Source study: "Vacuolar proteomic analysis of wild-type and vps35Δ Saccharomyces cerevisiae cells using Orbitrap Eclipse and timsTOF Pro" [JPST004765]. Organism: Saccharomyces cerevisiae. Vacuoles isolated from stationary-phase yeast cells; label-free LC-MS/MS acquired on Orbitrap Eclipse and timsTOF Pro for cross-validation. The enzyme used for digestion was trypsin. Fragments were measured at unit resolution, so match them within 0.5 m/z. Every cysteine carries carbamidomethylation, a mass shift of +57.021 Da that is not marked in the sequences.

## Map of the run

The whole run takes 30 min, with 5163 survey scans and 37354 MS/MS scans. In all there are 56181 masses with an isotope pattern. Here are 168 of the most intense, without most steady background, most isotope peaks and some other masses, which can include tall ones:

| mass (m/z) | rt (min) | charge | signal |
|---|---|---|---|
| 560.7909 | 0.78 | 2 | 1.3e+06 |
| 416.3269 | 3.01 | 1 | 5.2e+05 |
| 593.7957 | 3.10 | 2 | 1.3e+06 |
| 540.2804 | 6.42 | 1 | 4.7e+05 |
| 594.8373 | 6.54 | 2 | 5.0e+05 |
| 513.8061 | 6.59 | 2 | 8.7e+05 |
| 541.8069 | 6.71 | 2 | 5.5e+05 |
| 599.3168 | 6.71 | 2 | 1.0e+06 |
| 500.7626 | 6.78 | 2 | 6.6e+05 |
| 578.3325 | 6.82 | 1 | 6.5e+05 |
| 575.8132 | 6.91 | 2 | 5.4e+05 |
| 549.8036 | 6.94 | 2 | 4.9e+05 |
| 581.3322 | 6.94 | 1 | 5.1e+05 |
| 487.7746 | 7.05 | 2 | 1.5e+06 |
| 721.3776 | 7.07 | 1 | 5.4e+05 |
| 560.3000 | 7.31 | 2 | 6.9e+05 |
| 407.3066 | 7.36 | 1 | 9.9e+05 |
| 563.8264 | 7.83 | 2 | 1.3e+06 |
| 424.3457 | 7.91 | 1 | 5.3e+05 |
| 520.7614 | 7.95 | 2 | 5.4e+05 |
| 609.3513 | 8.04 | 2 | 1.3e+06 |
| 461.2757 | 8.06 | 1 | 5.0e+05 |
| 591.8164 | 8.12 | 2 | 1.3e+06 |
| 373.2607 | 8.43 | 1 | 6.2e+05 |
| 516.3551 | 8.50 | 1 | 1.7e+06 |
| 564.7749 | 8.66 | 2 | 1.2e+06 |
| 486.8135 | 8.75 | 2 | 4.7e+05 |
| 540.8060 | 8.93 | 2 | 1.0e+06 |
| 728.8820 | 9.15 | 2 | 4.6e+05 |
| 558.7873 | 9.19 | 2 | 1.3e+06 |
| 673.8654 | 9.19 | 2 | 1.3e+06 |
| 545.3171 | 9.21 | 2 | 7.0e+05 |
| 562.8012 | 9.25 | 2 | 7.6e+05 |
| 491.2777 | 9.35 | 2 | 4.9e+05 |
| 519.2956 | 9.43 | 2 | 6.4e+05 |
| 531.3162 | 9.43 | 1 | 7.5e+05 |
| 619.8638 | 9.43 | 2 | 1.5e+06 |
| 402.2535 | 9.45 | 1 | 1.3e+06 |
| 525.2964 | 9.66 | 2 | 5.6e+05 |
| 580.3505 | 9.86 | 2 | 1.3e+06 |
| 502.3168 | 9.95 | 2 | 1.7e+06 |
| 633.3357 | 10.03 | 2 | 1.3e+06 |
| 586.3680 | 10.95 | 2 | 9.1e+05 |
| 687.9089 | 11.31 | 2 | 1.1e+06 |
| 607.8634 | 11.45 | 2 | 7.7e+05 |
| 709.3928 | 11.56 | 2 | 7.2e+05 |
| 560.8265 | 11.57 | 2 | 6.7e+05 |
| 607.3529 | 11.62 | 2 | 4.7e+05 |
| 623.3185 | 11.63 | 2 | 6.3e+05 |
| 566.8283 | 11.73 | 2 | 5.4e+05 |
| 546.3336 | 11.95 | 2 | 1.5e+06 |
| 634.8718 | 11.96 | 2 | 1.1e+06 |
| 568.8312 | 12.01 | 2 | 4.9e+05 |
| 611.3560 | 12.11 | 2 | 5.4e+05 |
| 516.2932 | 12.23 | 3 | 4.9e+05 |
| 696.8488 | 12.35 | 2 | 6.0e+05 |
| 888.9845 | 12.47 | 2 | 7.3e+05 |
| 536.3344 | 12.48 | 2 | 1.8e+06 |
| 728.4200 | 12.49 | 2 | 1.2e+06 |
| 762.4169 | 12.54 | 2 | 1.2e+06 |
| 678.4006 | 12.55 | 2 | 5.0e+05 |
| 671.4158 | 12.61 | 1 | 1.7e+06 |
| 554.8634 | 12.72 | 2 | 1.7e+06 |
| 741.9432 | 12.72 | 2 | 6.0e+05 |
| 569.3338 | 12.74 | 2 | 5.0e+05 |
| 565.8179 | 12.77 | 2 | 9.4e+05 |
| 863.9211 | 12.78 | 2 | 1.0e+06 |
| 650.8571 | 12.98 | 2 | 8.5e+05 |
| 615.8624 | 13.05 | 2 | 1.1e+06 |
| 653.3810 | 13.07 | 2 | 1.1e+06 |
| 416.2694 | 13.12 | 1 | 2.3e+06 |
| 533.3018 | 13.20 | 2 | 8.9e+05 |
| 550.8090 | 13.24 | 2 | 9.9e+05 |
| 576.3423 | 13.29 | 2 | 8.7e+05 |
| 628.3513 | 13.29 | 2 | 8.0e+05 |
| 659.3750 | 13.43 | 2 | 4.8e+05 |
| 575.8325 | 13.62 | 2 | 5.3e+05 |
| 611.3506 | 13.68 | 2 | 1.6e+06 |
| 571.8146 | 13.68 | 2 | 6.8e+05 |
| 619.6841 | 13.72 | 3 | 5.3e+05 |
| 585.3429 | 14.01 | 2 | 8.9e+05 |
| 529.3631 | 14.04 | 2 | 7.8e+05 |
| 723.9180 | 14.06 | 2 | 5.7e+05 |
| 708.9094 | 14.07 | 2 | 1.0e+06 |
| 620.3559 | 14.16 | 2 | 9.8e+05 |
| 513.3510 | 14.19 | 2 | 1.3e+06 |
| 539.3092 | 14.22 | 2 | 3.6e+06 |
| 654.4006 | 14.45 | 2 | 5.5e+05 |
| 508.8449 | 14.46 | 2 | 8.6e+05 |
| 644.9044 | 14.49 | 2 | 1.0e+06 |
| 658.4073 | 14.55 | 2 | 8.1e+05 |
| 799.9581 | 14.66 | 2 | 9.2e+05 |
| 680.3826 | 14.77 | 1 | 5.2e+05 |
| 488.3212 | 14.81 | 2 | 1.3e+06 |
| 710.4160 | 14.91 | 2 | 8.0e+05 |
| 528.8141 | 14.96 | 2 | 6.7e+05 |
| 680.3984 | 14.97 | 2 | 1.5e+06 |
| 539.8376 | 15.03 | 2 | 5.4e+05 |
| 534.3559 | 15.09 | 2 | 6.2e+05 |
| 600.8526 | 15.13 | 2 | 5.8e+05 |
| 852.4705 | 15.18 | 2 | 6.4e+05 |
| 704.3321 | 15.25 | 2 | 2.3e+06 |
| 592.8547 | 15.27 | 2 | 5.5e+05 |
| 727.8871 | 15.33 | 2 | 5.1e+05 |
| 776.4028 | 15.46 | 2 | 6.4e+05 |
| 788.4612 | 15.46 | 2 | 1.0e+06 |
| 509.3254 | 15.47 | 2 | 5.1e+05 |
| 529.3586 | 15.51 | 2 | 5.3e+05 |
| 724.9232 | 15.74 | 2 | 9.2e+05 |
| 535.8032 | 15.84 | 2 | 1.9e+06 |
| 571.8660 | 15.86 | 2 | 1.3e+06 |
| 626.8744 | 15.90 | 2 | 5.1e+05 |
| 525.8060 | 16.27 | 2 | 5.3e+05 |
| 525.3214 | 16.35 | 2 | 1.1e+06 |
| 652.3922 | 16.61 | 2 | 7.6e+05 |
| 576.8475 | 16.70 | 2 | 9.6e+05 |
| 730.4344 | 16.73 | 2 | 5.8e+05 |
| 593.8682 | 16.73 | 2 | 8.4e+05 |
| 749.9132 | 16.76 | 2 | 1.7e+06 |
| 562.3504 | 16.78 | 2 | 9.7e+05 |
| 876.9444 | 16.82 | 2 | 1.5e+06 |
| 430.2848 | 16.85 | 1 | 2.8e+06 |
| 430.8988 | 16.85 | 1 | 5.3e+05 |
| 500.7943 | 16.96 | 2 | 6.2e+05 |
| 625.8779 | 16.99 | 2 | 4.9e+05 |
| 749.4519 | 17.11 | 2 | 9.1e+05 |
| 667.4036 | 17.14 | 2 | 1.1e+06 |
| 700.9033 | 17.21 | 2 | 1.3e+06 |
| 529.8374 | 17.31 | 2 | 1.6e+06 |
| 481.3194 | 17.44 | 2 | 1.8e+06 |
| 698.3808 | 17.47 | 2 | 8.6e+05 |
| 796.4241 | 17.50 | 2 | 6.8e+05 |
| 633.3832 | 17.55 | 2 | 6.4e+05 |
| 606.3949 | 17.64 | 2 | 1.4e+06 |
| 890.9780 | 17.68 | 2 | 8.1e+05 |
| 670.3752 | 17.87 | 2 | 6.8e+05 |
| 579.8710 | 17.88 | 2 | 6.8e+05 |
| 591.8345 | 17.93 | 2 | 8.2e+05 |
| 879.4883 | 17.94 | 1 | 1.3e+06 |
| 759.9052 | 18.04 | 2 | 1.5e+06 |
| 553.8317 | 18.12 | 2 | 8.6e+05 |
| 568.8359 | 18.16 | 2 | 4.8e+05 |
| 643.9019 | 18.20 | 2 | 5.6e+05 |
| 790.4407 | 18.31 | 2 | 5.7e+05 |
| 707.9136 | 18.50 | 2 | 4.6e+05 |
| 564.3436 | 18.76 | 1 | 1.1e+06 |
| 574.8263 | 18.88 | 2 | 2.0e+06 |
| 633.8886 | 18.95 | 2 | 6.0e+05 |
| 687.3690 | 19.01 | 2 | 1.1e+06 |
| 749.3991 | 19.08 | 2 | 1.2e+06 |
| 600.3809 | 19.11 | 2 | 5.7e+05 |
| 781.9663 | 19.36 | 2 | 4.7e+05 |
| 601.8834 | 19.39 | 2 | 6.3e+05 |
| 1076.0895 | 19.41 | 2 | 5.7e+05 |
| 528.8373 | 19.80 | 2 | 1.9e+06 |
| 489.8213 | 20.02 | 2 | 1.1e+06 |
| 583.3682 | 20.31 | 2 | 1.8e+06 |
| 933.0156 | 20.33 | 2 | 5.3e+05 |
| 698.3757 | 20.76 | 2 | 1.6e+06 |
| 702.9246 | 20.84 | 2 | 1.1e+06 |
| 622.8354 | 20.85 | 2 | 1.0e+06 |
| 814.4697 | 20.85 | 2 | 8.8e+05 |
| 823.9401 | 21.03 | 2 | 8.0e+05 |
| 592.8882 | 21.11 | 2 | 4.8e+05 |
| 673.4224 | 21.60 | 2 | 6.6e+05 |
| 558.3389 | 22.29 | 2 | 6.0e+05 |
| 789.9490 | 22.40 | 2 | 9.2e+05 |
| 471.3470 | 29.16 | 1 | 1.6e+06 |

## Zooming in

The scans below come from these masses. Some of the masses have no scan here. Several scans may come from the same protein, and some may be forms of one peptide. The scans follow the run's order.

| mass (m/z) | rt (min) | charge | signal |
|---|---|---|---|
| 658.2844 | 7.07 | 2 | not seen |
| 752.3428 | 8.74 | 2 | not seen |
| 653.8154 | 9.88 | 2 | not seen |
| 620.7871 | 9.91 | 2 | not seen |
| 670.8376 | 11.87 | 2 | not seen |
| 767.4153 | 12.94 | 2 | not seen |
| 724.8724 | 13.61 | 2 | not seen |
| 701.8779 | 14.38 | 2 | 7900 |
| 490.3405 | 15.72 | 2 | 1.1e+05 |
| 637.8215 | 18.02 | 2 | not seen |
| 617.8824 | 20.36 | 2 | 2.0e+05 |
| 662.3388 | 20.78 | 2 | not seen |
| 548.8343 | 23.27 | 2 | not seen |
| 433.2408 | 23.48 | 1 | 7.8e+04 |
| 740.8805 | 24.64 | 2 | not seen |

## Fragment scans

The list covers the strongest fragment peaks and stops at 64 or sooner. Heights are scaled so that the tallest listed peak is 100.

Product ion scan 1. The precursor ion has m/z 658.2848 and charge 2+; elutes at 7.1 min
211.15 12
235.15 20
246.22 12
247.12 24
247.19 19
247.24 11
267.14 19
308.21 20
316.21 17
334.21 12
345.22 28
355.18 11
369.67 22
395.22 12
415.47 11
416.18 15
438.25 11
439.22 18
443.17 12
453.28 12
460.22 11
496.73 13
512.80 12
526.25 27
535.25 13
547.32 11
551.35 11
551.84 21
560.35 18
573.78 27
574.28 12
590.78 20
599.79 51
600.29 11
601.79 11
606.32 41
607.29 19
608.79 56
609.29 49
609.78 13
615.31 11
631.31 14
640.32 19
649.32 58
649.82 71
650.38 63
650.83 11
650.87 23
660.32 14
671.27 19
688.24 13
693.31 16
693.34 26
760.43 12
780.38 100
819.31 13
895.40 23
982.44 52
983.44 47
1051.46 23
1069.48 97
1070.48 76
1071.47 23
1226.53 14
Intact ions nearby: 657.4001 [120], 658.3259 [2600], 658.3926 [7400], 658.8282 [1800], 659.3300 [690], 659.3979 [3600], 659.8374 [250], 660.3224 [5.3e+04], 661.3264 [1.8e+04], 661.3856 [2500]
Marked peaks: y(5) = 606.32, y(6) +S = 693.34, y(7) +S = 780.38, y(8) +D = 895.40, y(9) +S = 982.44, y(10) +S = 1069.48, y(10)++ = 535.25, y(11)++ +F = 608.79, b(2) +VF = 247.12, b(3) +S = 334.21, y(3)-H2O = 345.22, y(10)-H2O = 1051.46, y(11)-H2O++ = 599.79, b(3)-H2O = 316.21, prec-H2O++ = 649.32, y(5) 13C = 607.29, y(10) 13C = 1070.48
Possible identities:
1. VFSSDSSNEESK (99%)

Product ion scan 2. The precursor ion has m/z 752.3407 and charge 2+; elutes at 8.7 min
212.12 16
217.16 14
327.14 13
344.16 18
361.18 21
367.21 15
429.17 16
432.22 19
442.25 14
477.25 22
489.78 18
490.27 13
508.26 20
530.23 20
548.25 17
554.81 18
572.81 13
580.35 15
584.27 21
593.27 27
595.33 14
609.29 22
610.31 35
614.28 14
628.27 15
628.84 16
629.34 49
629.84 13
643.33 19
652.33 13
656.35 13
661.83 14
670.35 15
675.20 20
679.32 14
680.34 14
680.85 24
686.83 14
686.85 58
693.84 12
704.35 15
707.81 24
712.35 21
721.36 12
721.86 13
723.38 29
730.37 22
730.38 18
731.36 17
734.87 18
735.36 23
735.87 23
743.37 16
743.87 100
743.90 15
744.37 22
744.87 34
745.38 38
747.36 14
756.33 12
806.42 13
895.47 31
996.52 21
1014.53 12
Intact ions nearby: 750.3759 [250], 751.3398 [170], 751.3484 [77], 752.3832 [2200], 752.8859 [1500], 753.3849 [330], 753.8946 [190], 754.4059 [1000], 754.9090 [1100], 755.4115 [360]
Marked peaks: y(3) +NNN = 361.18, y(4) +F = 508.26, y(5) +T = 609.29, y(6) +A = 680.34, b(7) = 723.38, b(9) +TA = 895.47, b(10) +T = 996.52, b(12)++ +FN = 629.34, y(3)-NH3 = 344.16, y(4)-H2O = 490.27, b(8)-H2O = 806.42, prec-H2O++ = 743.37
Possible identities:
1. ITGAHNETATFNNN (60%)

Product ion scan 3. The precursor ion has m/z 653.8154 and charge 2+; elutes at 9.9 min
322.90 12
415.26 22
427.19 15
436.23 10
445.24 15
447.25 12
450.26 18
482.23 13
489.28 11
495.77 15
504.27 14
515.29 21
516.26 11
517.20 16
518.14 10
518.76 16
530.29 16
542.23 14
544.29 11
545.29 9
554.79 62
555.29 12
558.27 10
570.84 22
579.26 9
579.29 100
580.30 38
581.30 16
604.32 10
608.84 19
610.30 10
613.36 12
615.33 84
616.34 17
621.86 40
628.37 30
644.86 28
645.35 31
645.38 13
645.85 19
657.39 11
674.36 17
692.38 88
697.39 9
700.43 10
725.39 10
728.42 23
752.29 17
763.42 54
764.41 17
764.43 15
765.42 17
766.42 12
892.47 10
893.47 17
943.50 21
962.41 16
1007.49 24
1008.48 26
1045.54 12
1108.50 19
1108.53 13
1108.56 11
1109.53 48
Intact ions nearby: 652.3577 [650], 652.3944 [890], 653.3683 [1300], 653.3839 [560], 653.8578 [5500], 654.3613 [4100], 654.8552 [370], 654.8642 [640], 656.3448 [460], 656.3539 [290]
Marked peaks: y(3) +QM[+15.9949]R = 450.26, y(4) +E = 579.29, y(5) +I = 692.38, y(6) +A = 763.42, y(7) +E = 892.47, y(8) +D = 1007.49, y(8)++ = 504.27, y(9) +T = 1108.50, y(9)++ = 554.79, y(10)++ +V = 604.32, b(4) = 415.26, b(5) +E = 544.29, b(6) +A = 615.33, b(7) +I = 728.42, y(5)-H2O = 674.36, prec-H2O++ = 644.86, y(4) 13C = 580.30, b(6) 13C = 616.34, y(6) 13C = 764.41
Possible identities:
1. VVTDEAIEQM[+15.9949]R (99%)

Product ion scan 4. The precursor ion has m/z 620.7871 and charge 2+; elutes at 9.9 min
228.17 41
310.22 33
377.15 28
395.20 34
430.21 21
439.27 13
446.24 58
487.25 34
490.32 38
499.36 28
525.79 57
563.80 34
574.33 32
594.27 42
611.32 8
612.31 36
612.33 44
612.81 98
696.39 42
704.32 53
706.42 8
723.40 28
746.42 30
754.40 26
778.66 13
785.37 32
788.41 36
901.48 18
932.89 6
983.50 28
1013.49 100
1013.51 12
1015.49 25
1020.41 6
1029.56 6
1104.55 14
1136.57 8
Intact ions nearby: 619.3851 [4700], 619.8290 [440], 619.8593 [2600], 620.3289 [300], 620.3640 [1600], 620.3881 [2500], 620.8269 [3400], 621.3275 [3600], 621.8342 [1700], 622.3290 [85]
Marked peaks: y(2) +YK = 310.22, y(3) +E = 439.27, y(6) +SEV = 754.40, y(9) +GSD = 1013.49, y(10)++ +L = 563.80, b(2) +NL = 228.17, b(5) +GSD = 487.25, b(6) +S = 574.33, b(8)-NH3 = 785.37
Possible identities:
1. NLGSDSEVEYK (99%)

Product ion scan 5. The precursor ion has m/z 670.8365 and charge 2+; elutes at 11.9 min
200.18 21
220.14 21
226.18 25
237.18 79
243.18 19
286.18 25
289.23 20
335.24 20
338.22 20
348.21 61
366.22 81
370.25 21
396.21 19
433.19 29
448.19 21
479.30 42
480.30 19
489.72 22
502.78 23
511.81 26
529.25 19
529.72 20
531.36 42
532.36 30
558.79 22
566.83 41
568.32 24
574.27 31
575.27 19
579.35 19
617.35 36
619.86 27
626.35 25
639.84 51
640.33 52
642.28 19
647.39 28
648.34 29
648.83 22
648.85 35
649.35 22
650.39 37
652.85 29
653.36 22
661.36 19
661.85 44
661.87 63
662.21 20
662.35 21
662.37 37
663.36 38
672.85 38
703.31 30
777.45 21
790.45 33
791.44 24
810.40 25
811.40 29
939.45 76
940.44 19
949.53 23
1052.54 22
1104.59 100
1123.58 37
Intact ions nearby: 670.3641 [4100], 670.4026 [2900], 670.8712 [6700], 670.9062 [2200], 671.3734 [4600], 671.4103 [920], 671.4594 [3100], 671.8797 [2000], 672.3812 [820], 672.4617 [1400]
Marked peaks: y(3) +AKA = 289.23, y(5) +EI = 531.36, y(10) = 1104.59, b(2) +HV = 237.18, b(3) +E = 366.22, b(4) +I = 479.30, b(7) +TDD = 810.40, b(8) +E = 939.45, b(9) +I = 1052.54, b(10) +A = 1123.58, y(2)-H2O = 200.18, a(3) = 338.22, b(3)-H2O or b(6)++ = 348.21, prec-H2O++ = 661.87, b(8) 13C = 940.44
Possible identities:
1. HVEITDDEIAKA (99%)

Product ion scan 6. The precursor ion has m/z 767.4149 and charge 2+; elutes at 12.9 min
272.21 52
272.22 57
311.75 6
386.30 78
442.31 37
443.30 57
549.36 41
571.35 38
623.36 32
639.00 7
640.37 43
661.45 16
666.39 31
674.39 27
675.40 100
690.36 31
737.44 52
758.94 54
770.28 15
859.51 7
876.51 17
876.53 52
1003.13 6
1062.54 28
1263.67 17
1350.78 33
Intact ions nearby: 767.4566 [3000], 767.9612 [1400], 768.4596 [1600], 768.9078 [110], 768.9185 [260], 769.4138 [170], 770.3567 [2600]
Marked peaks: no assignments
Possible identities: none found

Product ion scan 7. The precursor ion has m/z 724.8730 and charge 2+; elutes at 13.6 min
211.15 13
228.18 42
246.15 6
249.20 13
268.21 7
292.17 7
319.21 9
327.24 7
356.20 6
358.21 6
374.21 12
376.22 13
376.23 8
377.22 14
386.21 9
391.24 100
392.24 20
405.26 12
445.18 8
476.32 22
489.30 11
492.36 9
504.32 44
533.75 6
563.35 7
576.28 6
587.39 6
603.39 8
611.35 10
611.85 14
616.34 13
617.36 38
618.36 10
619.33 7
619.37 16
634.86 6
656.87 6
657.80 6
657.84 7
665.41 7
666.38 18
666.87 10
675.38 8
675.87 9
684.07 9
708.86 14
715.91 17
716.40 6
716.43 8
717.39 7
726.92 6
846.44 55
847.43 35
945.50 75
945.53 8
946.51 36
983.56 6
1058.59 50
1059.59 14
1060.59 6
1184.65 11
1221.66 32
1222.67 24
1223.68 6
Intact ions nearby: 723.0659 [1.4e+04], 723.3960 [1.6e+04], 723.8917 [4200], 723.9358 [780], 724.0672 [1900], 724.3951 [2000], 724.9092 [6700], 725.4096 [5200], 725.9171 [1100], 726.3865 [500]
Marked peaks: y(3) +GDK = 319.21, y(4) +G = 376.22, y(5) +I = 489.30, y(6) +Q = 617.36, y(8) +ND = 846.44, y(9) +V = 945.50, y(10) +I = 1058.59, y(11) +Y = 1221.66, y(11)++ = 611.35, y(12)++ +Q = 675.38, b(2) +VQ = 228.18, b(3) +Y = 391.24, b(4) +I = 504.32, b(5) +V = 603.39, b(6) +N = 717.39, y(4)-H2O = 358.21, y(12)-H2O++ = 666.38, b(2)-NH3 = 211.15, b(3)-NH3 = 374.21, a(4) = 476.32, prec-H2O++ = 715.91, b(3) 13C = 392.24, y(6) 13C = 618.36, y(8) 13C = 847.43, y(10) 13C = 1059.59, y(11) 13C = 1222.67
Possible identities:
1. VQYIVNDQIGGDK (99%)

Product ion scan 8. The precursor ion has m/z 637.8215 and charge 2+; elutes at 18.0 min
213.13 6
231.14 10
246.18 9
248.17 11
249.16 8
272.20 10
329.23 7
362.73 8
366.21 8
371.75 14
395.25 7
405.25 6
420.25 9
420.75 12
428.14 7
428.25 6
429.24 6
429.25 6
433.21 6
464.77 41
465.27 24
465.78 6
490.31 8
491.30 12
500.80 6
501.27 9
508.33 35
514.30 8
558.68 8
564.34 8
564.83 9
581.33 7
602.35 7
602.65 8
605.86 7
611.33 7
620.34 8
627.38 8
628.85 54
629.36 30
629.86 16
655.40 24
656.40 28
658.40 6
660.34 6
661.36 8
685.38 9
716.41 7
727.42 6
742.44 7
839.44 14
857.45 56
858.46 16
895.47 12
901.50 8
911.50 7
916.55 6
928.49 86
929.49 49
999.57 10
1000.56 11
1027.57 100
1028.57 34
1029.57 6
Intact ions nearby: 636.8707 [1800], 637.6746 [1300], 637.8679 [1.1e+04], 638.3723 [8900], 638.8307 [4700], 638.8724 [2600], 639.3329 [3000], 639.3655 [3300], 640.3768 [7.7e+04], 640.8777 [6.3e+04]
Marked peaks: y(2) +QT = 248.17, y(6) = 620.34, b(4) = 395.25, b(5) +L = 508.33, b(6) +F = 655.40, b(7) +S = 742.44, b(7)++ = 371.75, b(8) +D = 857.45, b(9) +A = 928.49, b(9)++ = 464.77, b(10) +V = 1027.57, y(2)-NH3 = 231.14, y(3)-H2O = 329.23, y(6)-H2O = 602.35, b(5)-H2O = 490.31, b(5)-NH3 = 491.30, b(8)-H2O = 839.44, b(9)-NH3 = 911.50, a(6) = 627.38, a(10) = 999.57, prec-H2O++ = 628.85, b(8) 13C = 858.46, b(9) 13C = 929.49, b(10) 13C = 1028.57
Possible identities:
1. HLGSLFSDAVQT (99%)

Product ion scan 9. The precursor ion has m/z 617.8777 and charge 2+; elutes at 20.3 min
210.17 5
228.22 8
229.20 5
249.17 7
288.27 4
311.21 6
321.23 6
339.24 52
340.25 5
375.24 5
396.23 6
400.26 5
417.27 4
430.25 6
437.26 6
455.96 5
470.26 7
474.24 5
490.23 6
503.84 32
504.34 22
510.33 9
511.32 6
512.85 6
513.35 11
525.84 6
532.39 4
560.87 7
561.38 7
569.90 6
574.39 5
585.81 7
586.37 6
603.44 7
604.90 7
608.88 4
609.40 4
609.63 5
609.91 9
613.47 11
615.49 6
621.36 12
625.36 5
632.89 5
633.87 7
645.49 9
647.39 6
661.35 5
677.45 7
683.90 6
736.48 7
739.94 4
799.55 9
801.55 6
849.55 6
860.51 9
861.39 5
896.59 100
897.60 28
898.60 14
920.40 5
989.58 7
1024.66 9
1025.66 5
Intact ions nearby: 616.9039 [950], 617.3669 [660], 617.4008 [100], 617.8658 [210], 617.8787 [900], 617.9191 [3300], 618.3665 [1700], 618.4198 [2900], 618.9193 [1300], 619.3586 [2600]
Marked peaks: y(5) = 613.47, y(7) +GE = 799.55, y(7)++ = 400.26, y(8) +P = 896.59, y(9) +Q = 1024.66, y(9)++ = 512.85, b(3) +PLQ = 339.24, y(9)-H2O++ = 503.84, b(3)-H2O = 321.23, a(3) = 311.21, y(8) 13C = 897.60, y(9) 13C = 1025.66
Possible identities:
1. PLQPGELILVR (35%)

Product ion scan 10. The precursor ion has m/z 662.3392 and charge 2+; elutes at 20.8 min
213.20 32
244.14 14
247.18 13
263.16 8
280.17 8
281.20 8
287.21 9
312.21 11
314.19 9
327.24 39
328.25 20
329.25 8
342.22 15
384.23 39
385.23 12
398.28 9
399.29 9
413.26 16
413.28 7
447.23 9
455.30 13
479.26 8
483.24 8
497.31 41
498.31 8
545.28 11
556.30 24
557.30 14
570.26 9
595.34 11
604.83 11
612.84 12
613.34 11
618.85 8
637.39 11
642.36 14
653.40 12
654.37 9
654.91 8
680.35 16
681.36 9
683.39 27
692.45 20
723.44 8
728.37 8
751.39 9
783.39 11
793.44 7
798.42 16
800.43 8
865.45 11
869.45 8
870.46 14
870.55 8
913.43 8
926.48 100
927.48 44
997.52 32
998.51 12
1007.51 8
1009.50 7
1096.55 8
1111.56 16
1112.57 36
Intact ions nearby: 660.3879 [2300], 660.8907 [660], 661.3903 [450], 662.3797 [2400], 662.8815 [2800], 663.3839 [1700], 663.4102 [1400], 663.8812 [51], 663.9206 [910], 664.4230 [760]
Marked peaks: y(2) +ID = 247.18, y(3) +H = 384.23, y(4) +L = 497.31, y(5) +W = 683.39, y(6) +D = 798.42, y(7) +A = 869.45, y(8) +G = 926.48, y(9) +A = 997.52, y(10) +N = 1111.56, y(10)++ = 556.30, y(11)++ +I = 612.84, b(2) +VI = 213.20, b(3) +N = 327.24, b(4) +A = 398.28, b(5) +G = 455.30, y(4)-H2O = 479.26, prec-H2O++ = 653.40, y(3) 13C = 385.23, y(8) 13C = 927.48, y(9) 13C = 998.51
Possible identities:
1. VINAGADWLHID (99%)

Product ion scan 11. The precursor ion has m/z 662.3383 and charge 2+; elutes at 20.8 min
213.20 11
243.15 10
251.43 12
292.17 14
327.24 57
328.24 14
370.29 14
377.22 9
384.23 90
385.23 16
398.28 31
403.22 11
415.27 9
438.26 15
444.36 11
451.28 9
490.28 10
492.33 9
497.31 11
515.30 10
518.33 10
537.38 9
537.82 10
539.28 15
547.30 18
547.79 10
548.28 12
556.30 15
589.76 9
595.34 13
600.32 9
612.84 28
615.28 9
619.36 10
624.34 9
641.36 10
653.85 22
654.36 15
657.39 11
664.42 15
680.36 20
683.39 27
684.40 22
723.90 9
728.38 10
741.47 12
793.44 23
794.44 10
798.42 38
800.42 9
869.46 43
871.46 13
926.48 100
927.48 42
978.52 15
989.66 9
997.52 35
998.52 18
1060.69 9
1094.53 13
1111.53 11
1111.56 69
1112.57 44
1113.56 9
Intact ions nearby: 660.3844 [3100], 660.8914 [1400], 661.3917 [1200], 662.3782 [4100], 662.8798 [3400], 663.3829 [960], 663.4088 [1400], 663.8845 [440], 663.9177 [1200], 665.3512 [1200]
Same precursor as scan 10 and at about the same time. The peaks in common include that scan's y(5), y(6), y(7), y(8), y(9), y(10), y(10)++ and y(11)++.
Marked peaks: y(3) +HID = 384.23, y(4) +L = 497.31, y(5) +W = 683.39, y(6) +D = 798.42, y(7) +A = 869.46, y(8) +G = 926.48, y(9) +A = 997.52, y(10) +N = 1111.56, y(10)++ = 556.30, y(11)++ +I = 612.84, b(2) +VI = 213.20, b(3) +N = 327.24, b(4) +A = 398.28, b(7) +GAD = 641.36, y(10)-NH3 = 1094.53, b(5)-NH3 = 438.26, b(7)-NH3 = 624.34, a(4) = 370.29, y(3) 13C = 385.23, y(8) 13C = 927.48, y(9) 13C = 998.52, y(10) 13C = 1112.57
Possible identities:
1. VINAGADWLHID (99%)

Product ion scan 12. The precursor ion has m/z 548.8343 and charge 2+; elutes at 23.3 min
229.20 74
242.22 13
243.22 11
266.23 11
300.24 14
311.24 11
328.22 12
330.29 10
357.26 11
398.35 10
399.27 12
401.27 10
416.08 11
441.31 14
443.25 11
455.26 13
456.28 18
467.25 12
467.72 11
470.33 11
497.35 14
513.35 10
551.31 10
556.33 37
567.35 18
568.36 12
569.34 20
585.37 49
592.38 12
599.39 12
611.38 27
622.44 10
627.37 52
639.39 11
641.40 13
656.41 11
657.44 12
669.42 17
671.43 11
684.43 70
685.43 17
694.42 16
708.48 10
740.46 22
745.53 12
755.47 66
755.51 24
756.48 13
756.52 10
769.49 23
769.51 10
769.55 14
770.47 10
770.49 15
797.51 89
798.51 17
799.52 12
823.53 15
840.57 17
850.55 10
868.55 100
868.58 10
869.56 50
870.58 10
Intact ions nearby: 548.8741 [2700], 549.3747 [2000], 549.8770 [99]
Marked peaks: y(2) +PL = 229.20, y(3) +A = 300.24, y(6) +DVL = 627.37, y(7) +I = 740.46, b(2) +KI = 242.22, b(3) +D = 357.26, b(4) +I = 470.33, b(5) +D = 585.37, b(6) +V = 684.43, b(7) +L = 797.51, b(8) +A = 868.55, b(5)-H2O = 567.35, b(8)-H2O = 850.55, b(6) 13C = 685.43, b(7) 13C = 798.51
Possible identities:
1. KIDIDVLAPL (99%)

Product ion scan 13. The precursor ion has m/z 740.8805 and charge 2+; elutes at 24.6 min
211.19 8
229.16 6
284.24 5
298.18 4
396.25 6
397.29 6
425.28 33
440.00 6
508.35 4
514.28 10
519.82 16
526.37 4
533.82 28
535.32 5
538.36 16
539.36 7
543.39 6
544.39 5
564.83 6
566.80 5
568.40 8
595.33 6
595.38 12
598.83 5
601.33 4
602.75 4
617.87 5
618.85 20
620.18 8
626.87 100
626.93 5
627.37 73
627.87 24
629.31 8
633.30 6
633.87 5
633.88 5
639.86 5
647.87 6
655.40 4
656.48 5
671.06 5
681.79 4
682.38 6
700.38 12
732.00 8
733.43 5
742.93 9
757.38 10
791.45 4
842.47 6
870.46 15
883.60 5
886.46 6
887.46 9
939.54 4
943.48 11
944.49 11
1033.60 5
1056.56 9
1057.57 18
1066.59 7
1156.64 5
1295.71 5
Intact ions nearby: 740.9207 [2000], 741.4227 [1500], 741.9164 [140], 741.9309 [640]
Marked peaks: y(6) = 700.38, y(7) +W = 886.46, y(8) +G = 943.48, y(9) +L = 1056.56, y(11)++ +PV = 626.87, b(2) +DL = 229.16, b(4) +PV = 425.28, b(5) +L = 538.36, b(6) +G = 595.38, y(6)-H2O = 682.38, y(9)-H2O++ = 519.82, b(2)-H2O = 211.19, prec-H2O++ = 732.00, b(5) 13C = 539.36
Possible identities:
1. DLPVLGWTHFQPA (99%)

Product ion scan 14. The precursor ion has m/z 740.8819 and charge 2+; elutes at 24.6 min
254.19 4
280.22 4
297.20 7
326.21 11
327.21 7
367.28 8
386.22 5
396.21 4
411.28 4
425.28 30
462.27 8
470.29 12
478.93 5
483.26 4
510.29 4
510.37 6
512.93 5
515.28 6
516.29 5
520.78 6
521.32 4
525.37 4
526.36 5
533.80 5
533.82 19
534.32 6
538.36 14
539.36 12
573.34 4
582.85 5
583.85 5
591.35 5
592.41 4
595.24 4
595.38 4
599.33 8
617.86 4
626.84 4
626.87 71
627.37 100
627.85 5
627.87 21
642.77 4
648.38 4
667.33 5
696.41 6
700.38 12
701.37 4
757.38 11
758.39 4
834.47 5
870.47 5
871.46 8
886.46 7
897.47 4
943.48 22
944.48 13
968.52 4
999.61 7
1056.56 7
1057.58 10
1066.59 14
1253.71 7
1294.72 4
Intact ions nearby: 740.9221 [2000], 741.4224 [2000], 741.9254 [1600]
Same precursor as scan 13 and at about the same time. The peaks in common include scan 13's b(4), b(5), b(6), y(6), y(7), y(8), y(9) and y(11)++.
Marked peaks: y(4) = 462.27, y(5) +H = 599.33, y(6) +T = 700.38, y(7) +W = 886.46, y(8) +G = 943.48, y(9) +L = 1056.56, y(11)++ +PV = 626.87, b(3) +DLP = 326.21, b(4) +V = 425.28, b(5) +L = 538.36, b(6) +G = 595.38, b(11) = 1294.72, y(3)-H2O = 297.20, a(5) = 510.37, y(6) 13C = 701.37, y(8) 13C = 944.48
Possible identities:
1. DLPVLGWTHFQPA (99%)

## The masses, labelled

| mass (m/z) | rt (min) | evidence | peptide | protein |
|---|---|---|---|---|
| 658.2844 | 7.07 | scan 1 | VFSSDSSNEESK | DOP1 |
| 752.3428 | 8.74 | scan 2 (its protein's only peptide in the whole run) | ITGAHNETATFNNN (uncertain) | DFM1, if the peptide is right (rests on one peptide) |
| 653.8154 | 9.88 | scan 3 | VVTDEAIEQM[+15.9949]R | ADE13 |
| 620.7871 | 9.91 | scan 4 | NLGSDSEVEYK | DOP1 |
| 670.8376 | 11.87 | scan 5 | HVEITDDEIAKA | ADE13 |
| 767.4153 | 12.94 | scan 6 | unknown | - |
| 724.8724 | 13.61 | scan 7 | VQYIVNDQIGGDK | DOP1 |
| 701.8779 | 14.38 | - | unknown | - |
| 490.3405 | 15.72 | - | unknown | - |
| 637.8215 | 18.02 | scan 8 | HLGSLFSDAVQT | ADE13 |
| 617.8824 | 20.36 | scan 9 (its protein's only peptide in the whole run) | PLQPGELILVR (only a guess) | MRPS8, if the peptide is right (rests on one peptide) |
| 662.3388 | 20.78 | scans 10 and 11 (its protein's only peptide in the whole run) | VINAGADWLHID | RPE1 (rests on one peptide) |
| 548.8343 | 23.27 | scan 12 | KIDIDVLAPL | ADE13 |
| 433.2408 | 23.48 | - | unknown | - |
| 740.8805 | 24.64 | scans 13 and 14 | DLPVLGWTHFQPA | ADE13 |

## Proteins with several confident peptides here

- Scans 1, 4 and 7: 3 peptides of Protein DOP1 (DOP1, Q03921). These scans cover residues 1089-1100, 1351-1363 and 1472-1482 of its 1698 residues.
- Scans 3, 5, 8, 12, 13 and 14: 5 peptides of Adenylosuccinate lyase (ADE13, Q05911). These scans cover residues 51-61, 63-74, 148-160, 243-252 and 307-318 of its 482 residues.